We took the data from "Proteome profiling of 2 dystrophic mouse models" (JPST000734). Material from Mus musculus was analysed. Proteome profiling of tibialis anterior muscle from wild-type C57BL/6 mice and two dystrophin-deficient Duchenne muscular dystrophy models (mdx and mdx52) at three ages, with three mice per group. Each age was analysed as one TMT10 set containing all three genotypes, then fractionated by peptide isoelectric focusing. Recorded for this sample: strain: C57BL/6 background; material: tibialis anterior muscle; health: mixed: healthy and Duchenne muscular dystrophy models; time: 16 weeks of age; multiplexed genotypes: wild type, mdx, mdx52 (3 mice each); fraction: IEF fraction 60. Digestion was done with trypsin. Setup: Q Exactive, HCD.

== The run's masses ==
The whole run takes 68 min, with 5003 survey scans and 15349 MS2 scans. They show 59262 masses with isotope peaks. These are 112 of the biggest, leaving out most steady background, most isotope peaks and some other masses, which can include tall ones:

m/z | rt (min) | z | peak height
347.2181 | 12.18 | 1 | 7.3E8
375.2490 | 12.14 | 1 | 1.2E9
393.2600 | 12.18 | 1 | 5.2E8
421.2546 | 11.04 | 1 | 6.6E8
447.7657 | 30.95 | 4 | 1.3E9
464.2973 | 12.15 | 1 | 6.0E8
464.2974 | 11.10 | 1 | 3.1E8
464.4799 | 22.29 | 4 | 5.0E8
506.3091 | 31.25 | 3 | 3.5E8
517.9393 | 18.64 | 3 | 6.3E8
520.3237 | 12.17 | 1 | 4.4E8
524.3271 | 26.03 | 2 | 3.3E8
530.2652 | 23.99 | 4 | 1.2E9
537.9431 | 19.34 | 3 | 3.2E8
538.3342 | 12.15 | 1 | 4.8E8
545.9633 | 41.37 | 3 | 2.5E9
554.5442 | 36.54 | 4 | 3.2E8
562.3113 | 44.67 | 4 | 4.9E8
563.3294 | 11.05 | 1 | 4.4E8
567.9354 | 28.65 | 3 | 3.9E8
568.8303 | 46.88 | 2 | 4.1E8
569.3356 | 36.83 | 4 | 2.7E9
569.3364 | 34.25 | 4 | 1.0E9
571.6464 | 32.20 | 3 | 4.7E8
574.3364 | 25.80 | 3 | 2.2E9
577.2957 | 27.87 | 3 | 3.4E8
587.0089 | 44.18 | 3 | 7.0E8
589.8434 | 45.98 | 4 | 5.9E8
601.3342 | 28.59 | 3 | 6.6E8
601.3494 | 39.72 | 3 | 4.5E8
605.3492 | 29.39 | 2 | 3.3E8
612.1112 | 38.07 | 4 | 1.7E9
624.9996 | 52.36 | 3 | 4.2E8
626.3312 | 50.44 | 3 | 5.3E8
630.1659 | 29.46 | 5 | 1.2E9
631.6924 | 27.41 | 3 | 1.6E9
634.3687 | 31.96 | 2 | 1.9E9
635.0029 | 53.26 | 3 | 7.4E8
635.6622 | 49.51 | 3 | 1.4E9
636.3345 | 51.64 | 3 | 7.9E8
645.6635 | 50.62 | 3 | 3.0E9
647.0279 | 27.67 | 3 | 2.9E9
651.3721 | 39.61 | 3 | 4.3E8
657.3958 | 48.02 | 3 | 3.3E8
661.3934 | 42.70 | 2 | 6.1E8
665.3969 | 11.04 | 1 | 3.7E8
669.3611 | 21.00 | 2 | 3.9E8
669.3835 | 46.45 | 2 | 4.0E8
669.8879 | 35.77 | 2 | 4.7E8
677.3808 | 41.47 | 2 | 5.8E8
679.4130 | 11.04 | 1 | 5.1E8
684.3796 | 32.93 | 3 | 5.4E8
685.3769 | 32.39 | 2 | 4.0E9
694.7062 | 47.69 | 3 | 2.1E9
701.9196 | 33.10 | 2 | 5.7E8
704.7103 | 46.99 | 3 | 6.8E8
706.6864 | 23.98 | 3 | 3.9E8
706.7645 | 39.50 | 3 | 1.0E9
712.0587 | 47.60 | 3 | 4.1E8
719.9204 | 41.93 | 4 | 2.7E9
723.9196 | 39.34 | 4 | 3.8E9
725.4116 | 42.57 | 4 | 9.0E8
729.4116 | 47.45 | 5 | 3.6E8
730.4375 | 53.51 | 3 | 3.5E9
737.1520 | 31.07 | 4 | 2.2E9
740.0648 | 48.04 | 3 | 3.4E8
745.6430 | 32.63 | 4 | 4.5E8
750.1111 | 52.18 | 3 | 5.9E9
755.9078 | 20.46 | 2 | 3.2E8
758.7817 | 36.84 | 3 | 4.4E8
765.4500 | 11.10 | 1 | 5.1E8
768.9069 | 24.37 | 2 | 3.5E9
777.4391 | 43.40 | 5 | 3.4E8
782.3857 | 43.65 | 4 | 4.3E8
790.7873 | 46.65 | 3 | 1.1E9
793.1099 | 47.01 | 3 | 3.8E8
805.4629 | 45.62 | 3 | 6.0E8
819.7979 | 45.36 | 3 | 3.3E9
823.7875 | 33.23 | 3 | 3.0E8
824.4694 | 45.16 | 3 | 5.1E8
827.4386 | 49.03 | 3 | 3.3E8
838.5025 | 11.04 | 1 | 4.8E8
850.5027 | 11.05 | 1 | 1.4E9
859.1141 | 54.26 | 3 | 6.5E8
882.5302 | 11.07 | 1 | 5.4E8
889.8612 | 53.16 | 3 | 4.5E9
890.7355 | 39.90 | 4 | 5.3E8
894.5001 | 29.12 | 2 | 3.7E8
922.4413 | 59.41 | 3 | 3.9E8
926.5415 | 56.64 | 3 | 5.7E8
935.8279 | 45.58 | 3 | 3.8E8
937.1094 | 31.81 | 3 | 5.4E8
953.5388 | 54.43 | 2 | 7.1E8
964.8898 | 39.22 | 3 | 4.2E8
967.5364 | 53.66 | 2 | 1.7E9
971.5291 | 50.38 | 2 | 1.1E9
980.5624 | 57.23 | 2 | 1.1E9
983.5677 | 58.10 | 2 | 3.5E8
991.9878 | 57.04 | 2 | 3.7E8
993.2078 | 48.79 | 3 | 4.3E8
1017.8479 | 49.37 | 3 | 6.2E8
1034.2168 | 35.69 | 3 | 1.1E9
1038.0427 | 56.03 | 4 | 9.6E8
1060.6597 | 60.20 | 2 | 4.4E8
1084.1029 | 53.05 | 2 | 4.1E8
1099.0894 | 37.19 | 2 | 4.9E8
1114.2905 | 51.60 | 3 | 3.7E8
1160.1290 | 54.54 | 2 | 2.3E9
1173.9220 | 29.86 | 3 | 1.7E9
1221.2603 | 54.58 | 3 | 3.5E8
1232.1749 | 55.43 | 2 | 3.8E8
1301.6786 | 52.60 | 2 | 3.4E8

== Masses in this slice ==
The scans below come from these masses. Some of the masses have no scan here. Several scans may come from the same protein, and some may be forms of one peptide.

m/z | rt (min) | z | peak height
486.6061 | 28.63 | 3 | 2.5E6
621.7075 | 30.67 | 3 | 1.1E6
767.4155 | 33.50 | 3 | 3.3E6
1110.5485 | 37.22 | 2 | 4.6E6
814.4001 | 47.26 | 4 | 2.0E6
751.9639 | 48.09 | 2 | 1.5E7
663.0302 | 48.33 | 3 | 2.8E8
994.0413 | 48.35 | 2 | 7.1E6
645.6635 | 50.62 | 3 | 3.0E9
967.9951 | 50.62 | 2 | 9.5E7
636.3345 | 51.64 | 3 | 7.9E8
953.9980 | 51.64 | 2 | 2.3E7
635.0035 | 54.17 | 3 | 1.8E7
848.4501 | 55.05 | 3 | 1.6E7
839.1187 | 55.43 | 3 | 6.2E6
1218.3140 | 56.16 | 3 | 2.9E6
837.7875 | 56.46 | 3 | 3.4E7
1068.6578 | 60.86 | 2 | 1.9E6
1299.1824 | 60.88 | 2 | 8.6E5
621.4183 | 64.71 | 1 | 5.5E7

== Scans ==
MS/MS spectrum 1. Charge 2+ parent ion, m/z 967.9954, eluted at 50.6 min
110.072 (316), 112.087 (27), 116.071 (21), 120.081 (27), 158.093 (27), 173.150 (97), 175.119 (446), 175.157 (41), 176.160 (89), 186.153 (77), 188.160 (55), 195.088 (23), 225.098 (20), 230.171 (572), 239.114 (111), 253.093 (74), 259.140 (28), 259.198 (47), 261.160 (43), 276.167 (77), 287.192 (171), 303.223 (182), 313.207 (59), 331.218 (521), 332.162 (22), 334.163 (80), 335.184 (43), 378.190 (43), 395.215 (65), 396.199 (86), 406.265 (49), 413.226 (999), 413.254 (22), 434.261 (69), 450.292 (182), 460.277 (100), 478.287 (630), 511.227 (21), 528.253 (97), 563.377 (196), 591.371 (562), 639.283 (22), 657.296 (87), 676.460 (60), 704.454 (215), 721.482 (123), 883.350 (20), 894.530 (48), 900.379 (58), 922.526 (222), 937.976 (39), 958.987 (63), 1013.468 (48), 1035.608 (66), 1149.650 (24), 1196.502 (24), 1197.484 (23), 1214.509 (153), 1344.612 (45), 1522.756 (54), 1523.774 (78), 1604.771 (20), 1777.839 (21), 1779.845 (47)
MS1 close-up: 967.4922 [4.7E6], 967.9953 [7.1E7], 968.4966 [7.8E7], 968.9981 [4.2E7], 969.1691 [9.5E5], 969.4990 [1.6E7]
Fragment annotation:
* 110.07 = imm H
* 112.09 = imm R-NH3
* 120.08 = imm F
* 158.09 = y1-NH3
* 175.12 = y1
* 225.10 = DH-CO internal
* 230.17 = cleaved tag
* 239.11 = HT internal
* 253.09 = DH internal
* 259.14 = y2-NH3
* 261.16 = FL internal
* 276.17 = y2
* 303.22 = a1
* 331.22 = b1
* 332.16 = IW[Dioxidation] internal
* 395.22 = y3-H2O
* 396.20 = y3-NH3
* 413.23 = y3
* 450.29 = a2
* 460.28 = b2-H2O
* 478.29 = b2
* 511.23 = y4-NH3
* 528.25 = y4
* 563.38 = a3
* 591.37 = b3
* 639.28 = y5-H2O
* 657.30 = y5
* 676.46 = a4
* 704.45 = b4
* 883.35 = y7-NH3
* 894.53 = a5
* 900.38 = y7
* 922.53 = b5
* 958.99 = precursor-H2O 2+
* 1013.47 = y8
* 1035.61 = b6
* 1149.65 = b7
* 1214.51 = y9-NH3
* 1344.61 = y10
* 1522.76 = b10
* 1604.77 = y12
Rank 1: [TMT6plex]-TFLIW[Dioxidation]INEEDHTR - 90%
From: Creatine kinase S-type, mitochondrial (Ckmt2, Q6P8J7)

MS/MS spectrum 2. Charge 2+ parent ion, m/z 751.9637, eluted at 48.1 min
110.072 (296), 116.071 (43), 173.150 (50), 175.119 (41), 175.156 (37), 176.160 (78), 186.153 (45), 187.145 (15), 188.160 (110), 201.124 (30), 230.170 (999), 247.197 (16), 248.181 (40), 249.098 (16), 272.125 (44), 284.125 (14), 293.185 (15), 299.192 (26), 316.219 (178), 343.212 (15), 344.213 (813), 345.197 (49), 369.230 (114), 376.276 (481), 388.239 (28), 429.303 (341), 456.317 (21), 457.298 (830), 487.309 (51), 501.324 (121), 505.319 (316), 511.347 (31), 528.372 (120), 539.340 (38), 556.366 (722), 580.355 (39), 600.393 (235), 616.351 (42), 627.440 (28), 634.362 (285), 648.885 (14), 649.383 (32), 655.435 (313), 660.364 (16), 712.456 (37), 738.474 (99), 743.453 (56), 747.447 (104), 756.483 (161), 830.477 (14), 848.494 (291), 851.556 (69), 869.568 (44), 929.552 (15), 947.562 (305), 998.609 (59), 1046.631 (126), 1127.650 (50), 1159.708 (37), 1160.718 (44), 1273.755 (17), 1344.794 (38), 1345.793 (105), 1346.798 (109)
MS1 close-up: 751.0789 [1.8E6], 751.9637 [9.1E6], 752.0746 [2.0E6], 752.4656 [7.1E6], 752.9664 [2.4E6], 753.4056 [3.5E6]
Fragment annotation:
* 201.12 = VT internal
* 230.17 = cleaved tag
* 316.22 = a1
* 344.21 = b1
* 376.28 = y1
* 429.30 = a2
* 457.30 = b2
* 487.31 = y2-H2O
* 505.32 = y2
* 528.37 = a3
* 539.34 = b3-NH3
* 556.37 = b3
* 616.35 = y3-H2O
* 627.44 = a4
* 634.36 = y3
* 655.44 = b4
* 738.47 = b5-H2O
* 743.45 = precursor-NH3 2+
* 747.45 = y4
* 756.48 = b5
* 830.48 = y5-H2O
* 848.49 = y5
* 851.56 = b6-H2O
* 869.57 = b6
* 929.55 = y6-H2O
* 947.56 = y6
* 998.61 = b7
* 1046.63 = y7
* 1127.65 = b8
* 1159.71 = y8
* 1160.72 = y8 13C
Rank 1: [TMT6plex]-NLVVTIEEK[TMT6plex] - 99%
From: Guanylate-binding protein 7 (Gbp7, Q91Z40)

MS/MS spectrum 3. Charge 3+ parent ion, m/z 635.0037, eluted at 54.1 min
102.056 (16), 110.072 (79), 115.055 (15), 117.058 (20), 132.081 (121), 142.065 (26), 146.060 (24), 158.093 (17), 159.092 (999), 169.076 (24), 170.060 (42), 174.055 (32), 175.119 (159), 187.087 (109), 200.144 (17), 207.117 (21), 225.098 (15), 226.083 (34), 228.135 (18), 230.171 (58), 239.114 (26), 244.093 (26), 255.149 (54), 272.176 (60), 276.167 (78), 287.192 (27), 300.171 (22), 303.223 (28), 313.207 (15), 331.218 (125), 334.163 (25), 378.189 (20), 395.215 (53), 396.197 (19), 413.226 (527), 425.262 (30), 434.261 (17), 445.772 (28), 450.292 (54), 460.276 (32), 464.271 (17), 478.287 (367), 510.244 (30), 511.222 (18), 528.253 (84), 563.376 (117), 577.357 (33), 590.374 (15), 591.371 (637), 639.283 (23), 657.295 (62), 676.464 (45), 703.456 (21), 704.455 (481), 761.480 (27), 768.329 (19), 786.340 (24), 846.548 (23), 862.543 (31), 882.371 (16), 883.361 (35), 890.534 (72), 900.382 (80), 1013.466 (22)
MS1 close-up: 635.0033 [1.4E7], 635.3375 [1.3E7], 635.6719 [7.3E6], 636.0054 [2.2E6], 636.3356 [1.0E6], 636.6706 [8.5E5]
Compared with scan 1, this peptide measures about 31.99 Da lighter. Recurring here: scan 1's b4, y1, y2, y3, y4, y5, y7 and y8. Shifted by that mass: scan 1's b5 to 890.53.
Fragment annotation:
* 102.06 = imm E
* 110.07 = imm H
* 158.09 = y1-NH3
* 159.09 = imm W
* 175.12 = y1
* 207.12 = y3 2+
* 226.08 = NE-H2O internal
* 228.14 = IN internal
* 230.17 = cleaved tag
* 239.11 = HT internal
* 244.09 = NE internal
* 272.18 = IW-CO internal
* 276.17 = y2
* 300.17 = IW internal
* 303.22 = a1
* 331.22 = b1
* 395.22 = y3-H2O
* 396.20 = y3-NH3
* 413.23 = y3
* 450.29 = a2
* 460.28 = b2-H2O
* 478.29 = b2
* 510.24 = y4-H2O
* 511.22 = y4-NH3
* 528.25 = y4
* 563.38 = a3
* 591.37 = b3
* 639.28 = y5-H2O
* 657.30 = y5
* 676.46 = a4
* 704.46 = b4
* 768.33 = y6-H2O
* 786.34 = y6
* 862.54 = a5
* 882.37 = y7-H2O
* 883.36 = y7-NH3
* 890.53 = b5
* 900.38 = y7
* 1013.47 = y8
Rank 1: [TMT6plex]-TFLIWINEEDHTR - 99%
From: Creatine kinase S-type, mitochondrial (Ckmt2, Q6P8J7)

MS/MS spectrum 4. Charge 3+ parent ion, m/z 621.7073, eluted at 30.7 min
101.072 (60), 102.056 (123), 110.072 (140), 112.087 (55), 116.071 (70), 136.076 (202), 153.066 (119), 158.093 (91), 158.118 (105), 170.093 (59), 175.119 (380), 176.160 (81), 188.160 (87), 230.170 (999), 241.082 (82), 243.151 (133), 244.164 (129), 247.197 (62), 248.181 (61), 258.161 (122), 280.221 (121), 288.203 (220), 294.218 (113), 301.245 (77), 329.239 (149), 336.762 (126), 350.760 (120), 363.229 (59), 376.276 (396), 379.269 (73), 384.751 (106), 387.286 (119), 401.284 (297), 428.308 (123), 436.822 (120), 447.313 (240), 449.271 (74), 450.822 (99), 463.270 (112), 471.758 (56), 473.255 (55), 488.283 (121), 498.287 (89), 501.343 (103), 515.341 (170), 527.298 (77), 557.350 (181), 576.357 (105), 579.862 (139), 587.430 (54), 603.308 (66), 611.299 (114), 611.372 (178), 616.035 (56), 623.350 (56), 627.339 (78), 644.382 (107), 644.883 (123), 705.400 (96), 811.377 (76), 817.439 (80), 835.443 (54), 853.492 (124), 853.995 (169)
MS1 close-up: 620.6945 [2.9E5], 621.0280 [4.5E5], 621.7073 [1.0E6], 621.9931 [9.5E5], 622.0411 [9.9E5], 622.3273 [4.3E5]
Fragment annotation:
* 102.06 = imm E
* 230.17 = cleaved tag
* 294.22 = b1 2+
* 350.76 = b2 2+
* 376.28 = y1
* 401.28 = b3 2+
* 447.31 = y2
* 450.82 = b4 2+
* 515.34 = b5 2+
* 576.36 = y3
* 579.86 = b6 2+
* 587.43 = b1
* 616.04 = precursor-NH3 3+
* 644.38 = b7 2+
* 644.88 = b7 2+ 13C
* 705.40 = y4
Rank 1: [TMT6plex]-K[TMT6plex]LTVEEEEAK[TMT6plex] - 99%
From: Sodium/calcium exchanger 3 (Slc8a3, S4R2P9)

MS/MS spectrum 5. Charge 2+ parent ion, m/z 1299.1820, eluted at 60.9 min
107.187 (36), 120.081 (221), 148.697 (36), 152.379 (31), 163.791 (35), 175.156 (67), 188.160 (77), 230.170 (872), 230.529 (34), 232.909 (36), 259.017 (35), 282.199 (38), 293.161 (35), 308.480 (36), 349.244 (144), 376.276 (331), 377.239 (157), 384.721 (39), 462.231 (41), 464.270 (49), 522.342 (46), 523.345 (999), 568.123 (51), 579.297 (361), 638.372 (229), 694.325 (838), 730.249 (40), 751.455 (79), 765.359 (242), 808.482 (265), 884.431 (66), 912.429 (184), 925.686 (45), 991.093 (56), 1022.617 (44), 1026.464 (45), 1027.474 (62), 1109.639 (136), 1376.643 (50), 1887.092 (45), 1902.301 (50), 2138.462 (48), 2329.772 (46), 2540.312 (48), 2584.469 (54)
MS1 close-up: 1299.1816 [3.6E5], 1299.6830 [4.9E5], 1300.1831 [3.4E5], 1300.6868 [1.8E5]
Fragment annotation:
* 120.08 = imm F
* 230.17 = cleaved tag
* 349.24 = a1
* 376.28 = y1
* 377.24 = b1
* 464.27 = b2
* 523.35 = y2
* 579.30 = b3
* 638.37 = y3
* 694.33 = b4
* 751.46 = y4
* 765.36 = b5
* 808.48 = y5
* 884.43 = a6
* 912.43 = b6
* 1022.62 = y7
* 1026.46 = b7
* 1109.64 = y8
Rank 1: [TMT6plex]-FSDDAFNTTFISTIGIDFK[TMT6plex] - 99%
From: Ras-related protein Rab-10 (Rab10, P61027)

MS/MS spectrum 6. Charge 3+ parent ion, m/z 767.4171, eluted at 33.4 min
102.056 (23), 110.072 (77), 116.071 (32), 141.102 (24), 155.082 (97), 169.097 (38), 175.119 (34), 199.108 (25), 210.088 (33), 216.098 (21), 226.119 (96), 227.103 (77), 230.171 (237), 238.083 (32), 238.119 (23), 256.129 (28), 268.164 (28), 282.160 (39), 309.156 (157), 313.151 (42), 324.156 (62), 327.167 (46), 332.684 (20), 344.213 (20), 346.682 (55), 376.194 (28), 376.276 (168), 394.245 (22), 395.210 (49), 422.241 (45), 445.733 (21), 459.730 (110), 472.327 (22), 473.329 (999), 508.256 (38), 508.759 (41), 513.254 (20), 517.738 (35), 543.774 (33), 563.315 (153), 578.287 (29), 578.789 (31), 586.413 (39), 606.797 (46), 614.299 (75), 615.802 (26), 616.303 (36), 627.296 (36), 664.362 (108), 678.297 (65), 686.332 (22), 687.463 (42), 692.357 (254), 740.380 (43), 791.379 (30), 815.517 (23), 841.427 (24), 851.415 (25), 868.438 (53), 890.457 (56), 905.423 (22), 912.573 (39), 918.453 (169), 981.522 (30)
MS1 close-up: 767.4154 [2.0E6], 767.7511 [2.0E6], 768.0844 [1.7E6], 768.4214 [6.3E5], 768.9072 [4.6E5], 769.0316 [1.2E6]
Fragment annotation:
* 102.06 = imm E
* 110.07 = imm H
* 141.10 = PA-CO internal
* 155.08 = PG internal
* 169.10 = PA internal
* 199.11 = EP-CO internal
* 216.10 = ASG internal
* 226.12 = PGA internal
* 227.10 = EP internal
* 230.17 = cleaved tag
* 238.12 = PAS-H2O internal
* 256.13 = PAS internal
* 282.16 = b3 2+
* 313.15 = PASG internal
* 324.16 = PEP internal
* 327.17 = PGAT internal
* 346.68 = b4 2+
* 376.28 = y1
* 395.21 = b5 2+
* 459.73 = b6 2+
* 473.33 = y2
* 508.26 = b7 2+
* 508.76 = b7 2+ 13C
* 543.77 = b8 2+
* 563.32 = b3
* 578.29 = b9-H2O 2+
* 578.79 = b9-H2O 2+ 13C
* 586.41 = y3
* 606.80 = b10-H2O 2+
* 615.80 = b10 2+
* 616.30 = b10 2+ 13C
* 664.36 = a4
* 687.46 = y4
* 692.36 = b4
* 815.52 = y6
* 890.46 = a6
* 912.57 = y7
* 918.45 = b6
Rank 1: [TMT6plex]-VN[Ammonia-loss]HEPEPASGASPGATIPK[TMT6plex] - 70%
From: Myc box-dependent-interacting protein 1 (Bin1, O08539), if the peptide is right

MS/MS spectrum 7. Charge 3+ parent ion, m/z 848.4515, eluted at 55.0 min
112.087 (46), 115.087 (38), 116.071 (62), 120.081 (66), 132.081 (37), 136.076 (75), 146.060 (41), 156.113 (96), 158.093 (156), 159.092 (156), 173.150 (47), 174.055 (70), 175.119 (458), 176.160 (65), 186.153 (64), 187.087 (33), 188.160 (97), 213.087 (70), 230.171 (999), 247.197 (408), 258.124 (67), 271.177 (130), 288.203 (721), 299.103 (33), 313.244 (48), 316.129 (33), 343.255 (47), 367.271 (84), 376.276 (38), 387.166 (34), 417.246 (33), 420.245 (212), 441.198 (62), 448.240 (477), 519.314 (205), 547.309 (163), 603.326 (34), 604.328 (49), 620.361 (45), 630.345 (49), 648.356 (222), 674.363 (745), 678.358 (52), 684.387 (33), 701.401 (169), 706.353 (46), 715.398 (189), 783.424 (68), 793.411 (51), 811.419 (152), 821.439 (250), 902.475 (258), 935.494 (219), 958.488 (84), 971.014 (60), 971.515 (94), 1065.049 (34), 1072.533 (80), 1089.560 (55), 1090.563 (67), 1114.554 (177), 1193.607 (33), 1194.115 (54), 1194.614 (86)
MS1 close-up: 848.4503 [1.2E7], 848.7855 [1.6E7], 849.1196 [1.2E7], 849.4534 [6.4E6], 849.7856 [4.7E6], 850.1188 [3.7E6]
Fragment annotation:
* 112.09 = imm R-NH3
* 120.08 = imm F
* 136.08 = imm Y
* 158.09 = y1-NH3
* 159.09 = imm W
* 175.12 = y1
* 213.09 = PD internal
* 230.17 = cleaved tag
* 258.12 = AW internal
* 271.18 = y2-NH3
* 288.20 = y2
* 316.13 = WE internal
* 387.17 = AWE internal
* 417.25 = y3
* 420.25 = a1
* 441.20 = PDID internal
* 448.24 = b1
* 519.31 = a2
* 547.31 = b2
* 603.33 = y4
* 620.36 = a3
* 630.35 = b3-H2O
* 648.36 = b3
* 674.36 = y5
* 684.39 = NK[TMT6plex]PD internal
* 715.40 = b7 2+
* 783.42 = a4
* 793.41 = b4-H2O
* 811.42 = b4
* 821.44 = b9 2+
* 902.48 = y7
* 935.49 = b11 2+
* 958.49 = b5
* 971.01 = b12 2+
* 971.52 = b12 2+ 13C
* 1072.53 = b6
* 1114.55 = y9
Rank 1: [TMT6plex]-W[Dioxidation]VTYFNK[TMT6plex]PDIDAWELR - 90%
From: Cytochrome c oxidase subunit 5A, mitochondrial (Cox5a, P12787)

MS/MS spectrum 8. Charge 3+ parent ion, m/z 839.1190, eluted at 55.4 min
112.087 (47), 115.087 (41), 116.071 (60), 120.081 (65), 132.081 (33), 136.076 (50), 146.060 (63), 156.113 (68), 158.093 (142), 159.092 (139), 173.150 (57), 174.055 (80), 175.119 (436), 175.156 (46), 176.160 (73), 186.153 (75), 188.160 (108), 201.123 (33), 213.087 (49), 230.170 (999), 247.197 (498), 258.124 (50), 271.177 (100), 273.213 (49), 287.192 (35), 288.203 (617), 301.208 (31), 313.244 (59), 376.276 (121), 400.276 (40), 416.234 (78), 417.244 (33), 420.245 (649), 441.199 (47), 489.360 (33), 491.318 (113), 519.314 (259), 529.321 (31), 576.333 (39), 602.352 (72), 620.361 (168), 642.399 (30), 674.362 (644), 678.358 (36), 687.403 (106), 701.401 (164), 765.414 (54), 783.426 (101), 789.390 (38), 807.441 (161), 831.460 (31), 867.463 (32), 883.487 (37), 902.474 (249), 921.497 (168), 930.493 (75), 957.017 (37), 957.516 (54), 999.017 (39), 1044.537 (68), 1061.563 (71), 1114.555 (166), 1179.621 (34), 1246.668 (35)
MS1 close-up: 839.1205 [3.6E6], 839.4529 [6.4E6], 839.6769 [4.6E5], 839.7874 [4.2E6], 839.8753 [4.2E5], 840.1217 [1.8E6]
Against scan 7, the neutral mass is about 28.00 Da lighter. Recurring here: that scan's y1, y2, y3, y5, y7 and y9. Shifted by that mass: scan 7's b1 to 420.25, b2 to 519.31, b3 to 620.36, b4 to 783.43, b5 to 930.49.
Fragment annotation:
* 112.09 = imm R-NH3
* 120.08 = imm F
* 136.08 = imm Y
* 158.09 = y1-NH3
* 159.09 = imm W
* 175.12 = y1
* 201.12 = VT internal
* 213.09 = PD internal
* 230.17 = cleaved tag
* 258.12 = AW internal
* 271.18 = y2-NH3
* 288.20 = y2
* 417.24 = y3
* 420.25 = b1
* 441.20 = PDID internal
* 491.32 = a2
* 519.31 = b2
* 602.35 = b3-H2O
* 620.36 = b3
* 674.36 = y5
* 701.40 = b7 2+
* 765.41 = b4-H2O
* 783.43 = b4
* 789.39 = y6
* 807.44 = b9 2+
* 902.47 = y7
* 921.50 = b11 2+
* 930.49 = b5
* 957.02 = b12 2+
* 957.52 = b12 2+ 13C
* 999.02 = y14 2+
* 1044.54 = b6
* 1114.56 = y9
Rank 1: [TMT6plex]-W[Trp->Kynurenin]VTYFNK[TMT6plex]PDIDAWELR - 90%
From: Cytochrome c oxidase subunit 5A, mitochondrial (Cox5a, P12787)

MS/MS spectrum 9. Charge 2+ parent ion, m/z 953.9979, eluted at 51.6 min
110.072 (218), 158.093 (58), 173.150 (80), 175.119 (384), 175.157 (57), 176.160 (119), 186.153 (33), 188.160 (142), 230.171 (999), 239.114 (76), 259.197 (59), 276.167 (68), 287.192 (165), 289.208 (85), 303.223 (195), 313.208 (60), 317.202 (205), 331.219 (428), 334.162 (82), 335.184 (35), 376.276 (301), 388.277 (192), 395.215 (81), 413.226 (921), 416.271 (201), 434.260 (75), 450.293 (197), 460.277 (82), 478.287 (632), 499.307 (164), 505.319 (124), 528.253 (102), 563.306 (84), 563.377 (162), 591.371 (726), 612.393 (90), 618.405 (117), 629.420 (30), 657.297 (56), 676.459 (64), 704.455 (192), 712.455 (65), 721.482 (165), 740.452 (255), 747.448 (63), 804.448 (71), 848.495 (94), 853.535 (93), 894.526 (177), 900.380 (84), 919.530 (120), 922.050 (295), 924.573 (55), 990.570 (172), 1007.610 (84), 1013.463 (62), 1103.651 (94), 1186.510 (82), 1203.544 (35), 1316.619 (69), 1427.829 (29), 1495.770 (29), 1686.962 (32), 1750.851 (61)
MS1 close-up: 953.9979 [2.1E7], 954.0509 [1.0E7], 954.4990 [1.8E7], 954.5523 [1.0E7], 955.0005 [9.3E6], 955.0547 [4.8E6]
Relative to scan 3, this peptide measures about 3.99 Da heavier. The peaks in common include scan 3's b4, y1, y2, y3, y4, y5, y7 and y8. Moved by the same mass: that scan's b5 to 894.53.
Fragment annotation:
* 110.07 = imm H
* 158.09 = y1-NH3
* 175.12 = y1
* 230.17 = cleaved tag
* 239.11 = HT internal
* 276.17 = y2
* 303.22 = a1
* 331.22 = b1
* 395.22 = y3-H2O
* 413.23 = y3
* 450.29 = a2
* 460.28 = b2-H2O
* 478.29 = b2
* 528.25 = y4
* 563.38 = a3
* 591.37 = b3
* 657.30 = y5
* 676.46 = a4
* 704.46 = b4
* 894.53 = b5
* 900.38 = y7
* 1007.61 = b6
* 1013.46 = y8
* 1103.65 = b7-H2O
* 1186.51 = y9-NH3
* 1203.54 = y9
* 1316.62 = y10
Rank 1: [TMT6plex]-TFLIW[Trp->Kynurenin]INEEDHTR - 90%
From: Creatine kinase S-type, mitochondrial (Ckmt2, Q6P8J7)

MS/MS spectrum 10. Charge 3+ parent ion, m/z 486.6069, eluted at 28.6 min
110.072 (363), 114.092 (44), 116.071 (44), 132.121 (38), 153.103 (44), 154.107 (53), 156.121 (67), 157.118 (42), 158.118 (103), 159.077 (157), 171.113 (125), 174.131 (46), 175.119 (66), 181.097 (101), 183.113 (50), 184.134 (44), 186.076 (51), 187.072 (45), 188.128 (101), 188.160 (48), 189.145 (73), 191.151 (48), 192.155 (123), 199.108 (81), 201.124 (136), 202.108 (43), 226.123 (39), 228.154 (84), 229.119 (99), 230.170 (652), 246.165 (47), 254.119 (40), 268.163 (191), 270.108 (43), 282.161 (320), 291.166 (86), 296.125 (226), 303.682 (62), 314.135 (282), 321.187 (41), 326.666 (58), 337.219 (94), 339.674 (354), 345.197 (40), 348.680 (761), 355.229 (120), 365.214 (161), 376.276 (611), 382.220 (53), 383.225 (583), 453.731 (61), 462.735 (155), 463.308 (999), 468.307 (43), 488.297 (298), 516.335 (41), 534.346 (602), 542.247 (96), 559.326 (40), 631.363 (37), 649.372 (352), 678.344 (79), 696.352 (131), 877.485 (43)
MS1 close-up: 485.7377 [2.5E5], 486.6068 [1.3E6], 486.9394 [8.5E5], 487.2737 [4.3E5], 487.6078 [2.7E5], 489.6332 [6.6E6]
Fragment annotation:
* 110.07 = imm H
* 159.08 = AS internal
* 171.11 = PT-CO internal
* 181.10 = PT-H2O internal
* 187.07 = DA internal
* 199.11 = PT internal
* 201.12 = DL-CO internal
* 229.12 = DL internal
* 230.17 = cleaved tag
* 282.16 = b3-H2O 2+
* 291.17 = b3 2+
* 296.13 = PTD-H2O internal
* 314.14 = PTD internal
* 339.67 = b4-H2O 2+
* 348.68 = b4 2+
* 355.23 = a1
* 376.28 = y1
* 383.23 = b1
* 453.73 = b6-H2O 2+
* 462.74 = b6 2+
* 463.31 = y2
* 516.34 = y3-H2O
* 534.35 = y3
* 542.25 = PTDLD internal
* 631.36 = y4-H2O
* 649.37 = y4
* 678.34 = b4-H2O
* 696.35 = b4
* 877.49 = y6
Rank 1: [TMT6plex]-H[Oxidation]PTDLDASK[TMT6plex] - 75%
From: Creatine kinase S-type, mitochondrial (Ckmt2, Q6P8J7), if the peptide is right

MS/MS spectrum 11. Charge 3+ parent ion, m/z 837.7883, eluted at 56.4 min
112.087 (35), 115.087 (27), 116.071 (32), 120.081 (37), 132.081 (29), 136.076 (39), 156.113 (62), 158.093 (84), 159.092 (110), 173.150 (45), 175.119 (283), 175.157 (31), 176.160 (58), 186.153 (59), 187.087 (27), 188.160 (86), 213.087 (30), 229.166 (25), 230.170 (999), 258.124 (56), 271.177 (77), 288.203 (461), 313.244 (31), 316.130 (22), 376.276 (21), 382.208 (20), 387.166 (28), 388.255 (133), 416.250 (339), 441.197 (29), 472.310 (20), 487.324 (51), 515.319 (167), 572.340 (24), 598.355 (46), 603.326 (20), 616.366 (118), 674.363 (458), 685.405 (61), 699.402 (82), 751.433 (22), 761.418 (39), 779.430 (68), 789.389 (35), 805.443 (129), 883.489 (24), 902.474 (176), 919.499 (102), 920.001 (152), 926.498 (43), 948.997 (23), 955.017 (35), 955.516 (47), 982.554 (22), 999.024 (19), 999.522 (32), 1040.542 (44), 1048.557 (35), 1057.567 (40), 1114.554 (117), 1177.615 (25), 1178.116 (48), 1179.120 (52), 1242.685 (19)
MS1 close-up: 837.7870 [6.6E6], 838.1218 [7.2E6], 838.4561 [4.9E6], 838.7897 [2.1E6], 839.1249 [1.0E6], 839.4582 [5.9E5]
Against scan 8, this peptide measures about 3.99 Da lighter. Recurring here: scan 8's y1, y2, y5, y6, y7, y9 and y14 2+. Shifted by that mass: that scan's b1 to 416.25, b2 to 515.32, b3 to 616.37, b4 to 779.43, b5 to 926.50.
Fragment annotation:
* 112.09 = imm R-NH3
* 120.08 = imm F
* 136.08 = imm Y
* 158.09 = y1-NH3
* 159.09 = imm W
* 175.12 = y1
* 213.09 = PD internal
* 230.17 = cleaved tag
* 258.12 = AW internal
* 271.18 = y2-NH3
* 288.20 = y2
* 316.13 = WE internal
* 387.17 = AWE internal
* 388.26 = a1
* 416.25 = b1
* 441.20 = PDID internal
* 472.31 = NK[TMT6plex] internal
* 487.32 = a2
* 515.32 = b2
* 598.36 = b3-H2O
* 603.33 = y4
* 616.37 = b3
* 674.36 = y5
* 699.40 = b7 2+
* 751.43 = a4
* 761.42 = b4-H2O
* 779.43 = b4
* 789.39 = y6
* 805.44 = b9 2+
* 902.47 = y7
* 919.50 = b11 2+
* 920.00 = b11 2+ 13C
* 926.50 = b5
* 955.02 = b12 2+
* 955.52 = b12 2+ 13C
* 999.02 = y14 2+
* 999.52 = y14 2+ 13C
* 1040.54 = b6
* 1048.56 = y15 2+
* 1114.55 = y9
Rank 1: [TMT6plex]-WVTYFNK[TMT6plex]PDIDAWELR - 99%
From: Cytochrome c oxidase subunit 5A, mitochondrial (Cox5a, P12787)

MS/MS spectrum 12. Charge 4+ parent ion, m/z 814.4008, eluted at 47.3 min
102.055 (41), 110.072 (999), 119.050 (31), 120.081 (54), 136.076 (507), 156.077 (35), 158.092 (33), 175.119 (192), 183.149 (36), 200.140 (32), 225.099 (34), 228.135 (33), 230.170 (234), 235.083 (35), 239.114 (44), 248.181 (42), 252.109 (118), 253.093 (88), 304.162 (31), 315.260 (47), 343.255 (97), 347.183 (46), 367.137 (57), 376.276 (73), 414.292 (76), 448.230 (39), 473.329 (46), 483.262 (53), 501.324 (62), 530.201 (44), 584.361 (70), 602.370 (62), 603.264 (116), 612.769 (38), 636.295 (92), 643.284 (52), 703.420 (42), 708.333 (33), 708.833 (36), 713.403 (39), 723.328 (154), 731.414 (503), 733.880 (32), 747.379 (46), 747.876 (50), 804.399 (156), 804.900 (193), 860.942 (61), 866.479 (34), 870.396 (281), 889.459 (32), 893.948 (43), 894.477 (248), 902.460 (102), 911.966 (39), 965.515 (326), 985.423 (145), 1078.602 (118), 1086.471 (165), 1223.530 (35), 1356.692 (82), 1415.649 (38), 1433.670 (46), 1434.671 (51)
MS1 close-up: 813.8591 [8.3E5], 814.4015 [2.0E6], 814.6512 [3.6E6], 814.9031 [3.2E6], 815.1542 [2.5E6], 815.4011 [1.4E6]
Fragment annotation:
* 102.06 = imm E
* 110.07 = imm H
* 120.08 = imm F
* 136.08 = imm Y
* 158.09 = y1-NH3
* 175.12 = y1
* 200.14 = NI-CO internal
* 225.10 = DH-CO internal
* 228.14 = NI internal
* 230.17 = cleaved tag
* 239.11 = HT internal
* 252.11 = HN internal
* 253.09 = DH internal
* 304.16 = y2
* 315.26 = a1
* 343.26 = b1
* 367.14 = DHN internal
* 414.29 = b2
* 473.33 = a3
* 501.32 = b3
* 530.20 = YDHN internal
* 584.36 = b4-H2O
* 602.37 = b4
* 603.26 = y11-H2O 2+
* 636.30 = y6
* 703.42 = a5
* 708.33 = y13-H2O 2+
* 708.83 = y13-H2O 2+ 13C
* 713.40 = b5-H2O
* 723.33 = y7
* 731.41 = b5
* 747.38 = b11 2+
* 747.88 = b11 2+ 13C
* 804.40 = b12 2+
* 804.90 = b12 2+ 13C
* 860.94 = b13 2+
* 866.48 = a6
* 870.40 = y8
* 894.48 = b6
* 902.46 = b14-H2O 2+
* 965.52 = b7
* 985.42 = y9
* 1078.60 = b8
* 1086.47 = y10
* 1223.53 = y11
* 1356.69 = b10
* 1415.65 = y13-H2O
* 1433.67 = y13
* 1434.67 = y13 13C
Rank 1: [TMT6plex]-LASTEYAIYDHNITPLHTDFSGSSTER - 99%
From: Integrator complex subunit 14 (Ints14, Q8R3P6)

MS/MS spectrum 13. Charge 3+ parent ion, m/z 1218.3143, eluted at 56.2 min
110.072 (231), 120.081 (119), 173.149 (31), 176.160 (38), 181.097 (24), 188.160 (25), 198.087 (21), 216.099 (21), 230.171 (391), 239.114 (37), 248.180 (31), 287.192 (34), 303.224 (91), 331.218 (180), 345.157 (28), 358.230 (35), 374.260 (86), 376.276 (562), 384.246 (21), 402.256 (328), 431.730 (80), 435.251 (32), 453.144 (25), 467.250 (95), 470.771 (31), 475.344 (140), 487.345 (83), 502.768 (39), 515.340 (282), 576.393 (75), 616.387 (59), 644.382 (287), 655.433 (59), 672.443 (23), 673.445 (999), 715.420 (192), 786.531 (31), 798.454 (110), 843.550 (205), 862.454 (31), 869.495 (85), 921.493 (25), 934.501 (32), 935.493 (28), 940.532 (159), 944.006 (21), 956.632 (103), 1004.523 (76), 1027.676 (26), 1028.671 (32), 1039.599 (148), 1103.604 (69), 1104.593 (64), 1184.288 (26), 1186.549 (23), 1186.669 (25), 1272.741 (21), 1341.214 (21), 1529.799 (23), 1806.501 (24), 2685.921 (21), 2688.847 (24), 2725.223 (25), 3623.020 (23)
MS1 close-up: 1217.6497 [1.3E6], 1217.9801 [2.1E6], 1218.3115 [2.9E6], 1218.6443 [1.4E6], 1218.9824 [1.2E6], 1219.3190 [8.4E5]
Fragment annotation:
* 110.07 = imm H
* 120.08 = imm F
* 198.09 = QS-H2O internal
* 216.10 = QS internal
* 230.17 = cleaved tag
* 239.11 = HT internal
* 303.22 = a1
* 331.22 = b1
* 374.26 = a2
* 376.28 = y1
* 384.25 = b2-H2O
* 402.26 = b2
* 475.34 = y2
* 487.35 = a3
* 515.34 = b3
* 576.39 = y3
* 616.39 = a4
* 644.38 = b4
* 655.43 = y4-H2O
* 673.45 = y4
* 715.42 = b5
* 786.53 = y5
* 798.45 = b6-CH4SO
* 843.55 = y6
* 862.45 = b6
* 869.50 = b7-CH4SO
* 940.53 = b8-CH4SO
* 956.63 = y7
* 1004.52 = b8
* 1027.68 = y8
* 1028.67 = y8 13C
* 1039.60 = b9-CH4SO
* 1103.60 = b9
* 1186.67 = b10-CH4SO
Rank 1: [TMT6plex]-TAIEAM[Oxidation]AAVFGGTQSLHTNSFDEALGLPTVK[TMT6plex] picked at isotope +2 - 98%
From: Methylmalonyl-CoA mutase, mitochondrial (Mmut, P16332)

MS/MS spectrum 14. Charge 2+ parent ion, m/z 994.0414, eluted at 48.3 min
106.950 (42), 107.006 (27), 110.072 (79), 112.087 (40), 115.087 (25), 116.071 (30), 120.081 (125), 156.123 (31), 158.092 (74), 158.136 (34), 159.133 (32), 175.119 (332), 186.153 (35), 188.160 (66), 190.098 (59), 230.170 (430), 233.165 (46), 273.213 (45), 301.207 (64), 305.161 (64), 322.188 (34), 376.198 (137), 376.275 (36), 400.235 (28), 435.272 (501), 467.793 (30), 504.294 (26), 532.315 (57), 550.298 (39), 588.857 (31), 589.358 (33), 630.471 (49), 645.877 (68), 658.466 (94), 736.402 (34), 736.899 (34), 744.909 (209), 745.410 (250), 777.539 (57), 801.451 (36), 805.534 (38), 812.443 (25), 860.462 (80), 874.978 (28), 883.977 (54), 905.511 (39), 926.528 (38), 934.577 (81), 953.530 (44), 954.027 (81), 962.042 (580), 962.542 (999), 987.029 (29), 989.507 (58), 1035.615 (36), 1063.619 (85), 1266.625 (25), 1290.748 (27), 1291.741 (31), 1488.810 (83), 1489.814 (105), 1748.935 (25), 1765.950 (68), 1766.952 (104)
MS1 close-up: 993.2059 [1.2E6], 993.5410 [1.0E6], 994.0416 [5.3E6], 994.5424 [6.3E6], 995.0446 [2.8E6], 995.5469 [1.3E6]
Fragment annotation:
* 112.09 = imm R-NH3
* 120.08 = imm F
* 158.09 = y1-NH3
* 175.12 = y1
* 230.17 = cleaved tag
* 273.21 = a1
* 301.21 = b1
* 305.16 = y2-NH3
* 322.19 = y2
* 435.27 = y3
* 550.30 = y4
* 588.86 = b6 2+
* 589.36 = b6 2+ 13C
* 630.47 = a2
* 645.88 = b7 2+
* 658.47 = b2
* 777.54 = a3
* 805.53 = b3
* 860.46 = y7-CH4SO
* 934.58 = b4
* 962.04 = precursor-CH4SO 2+
* 962.54 = precursor-CH4SO 2+ 13C
* 989.51 = y8-CH4SO
* 1063.62 = b5
* 1290.75 = b7
* 1291.74 = b7 13C
* 1488.81 = b9-CH4SO
* 1489.81 = b9-CH4SO 13C
Rank 1: [TMT6plex]-AK[TMT6plex]FEELNM[Oxidation]DLFR - 99%
From: Endoplasmic reticulum chaperone BiP (Hspa5, P20029)

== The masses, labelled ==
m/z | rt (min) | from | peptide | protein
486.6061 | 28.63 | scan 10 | [TMT6plex]-H[Oxidation]PTDLDASK[TMT6plex] (uncertain) | Ckmt2, if the peptide is right
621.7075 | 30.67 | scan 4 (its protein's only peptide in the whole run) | [TMT6plex]-K[TMT6plex]LTVEEEEAK[TMT6plex] | Slc8a3 (rests on one peptide)
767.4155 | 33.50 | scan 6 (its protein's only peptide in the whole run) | [TMT6plex]-VN[Ammonia-loss]HEPEPASGASPGATIPK[TMT6plex] (uncertain) | Bin1, if the peptide is right (rests on one peptide)
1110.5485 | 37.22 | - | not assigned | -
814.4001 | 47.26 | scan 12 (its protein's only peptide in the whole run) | [TMT6plex]-LASTEYAIYDHNITPLHTDFSGSSTER | Ints14 (rests on one peptide)
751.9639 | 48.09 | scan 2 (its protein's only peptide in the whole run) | [TMT6plex]-NLVVTIEEK[TMT6plex] | Gbp7 (rests on one peptide)
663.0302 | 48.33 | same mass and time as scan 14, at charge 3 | [TMT6plex]-AK[TMT6plex]FEELNM[Oxidation]DLFR | Hspa5
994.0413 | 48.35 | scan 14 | [TMT6plex]-AK[TMT6plex]FEELNM[Oxidation]DLFR | Hspa5
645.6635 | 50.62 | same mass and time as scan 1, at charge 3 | [TMT6plex]-TFLIW[Dioxidation]INEEDHTR | Ckmt2
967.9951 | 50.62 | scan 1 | [TMT6plex]-TFLIW[Dioxidation]INEEDHTR | Ckmt2
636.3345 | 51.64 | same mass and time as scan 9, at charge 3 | [TMT6plex]-TFLIW[Trp->Kynurenin]INEEDHTR | Ckmt2
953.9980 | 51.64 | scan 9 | [TMT6plex]-TFLIW[Trp->Kynurenin]INEEDHTR | Ckmt2
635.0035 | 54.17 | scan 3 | [TMT6plex]-TFLIWINEEDHTR | Ckmt2
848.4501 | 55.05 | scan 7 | [TMT6plex]-W[Dioxidation]VTYFNK[TMT6plex]PDIDAWELR | Cox5a
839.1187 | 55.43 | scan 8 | [TMT6plex]-W[Trp->Kynurenin]VTYFNK[TMT6plex]PDIDAWELR | Cox5a
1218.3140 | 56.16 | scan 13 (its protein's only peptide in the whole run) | [TMT6plex]-TAIEAM[Oxidation]AAVFGGTQSLHTNSFDEALGLPTVK[TMT6plex] picked at isotope +2 | Mmut (rests on one peptide)
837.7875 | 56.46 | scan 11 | [TMT6plex]-WVTYFNK[TMT6plex]PDIDAWELR | Cox5a
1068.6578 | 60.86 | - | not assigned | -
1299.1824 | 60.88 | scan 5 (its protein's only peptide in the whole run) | [TMT6plex]-FSDDAFNTTFISTIGIDFK[TMT6plex] | Rab10 (rests on one peptide)
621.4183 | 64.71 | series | likely an ethoxylated polymer, one of a series 44.026 Da apart in neutral mass | -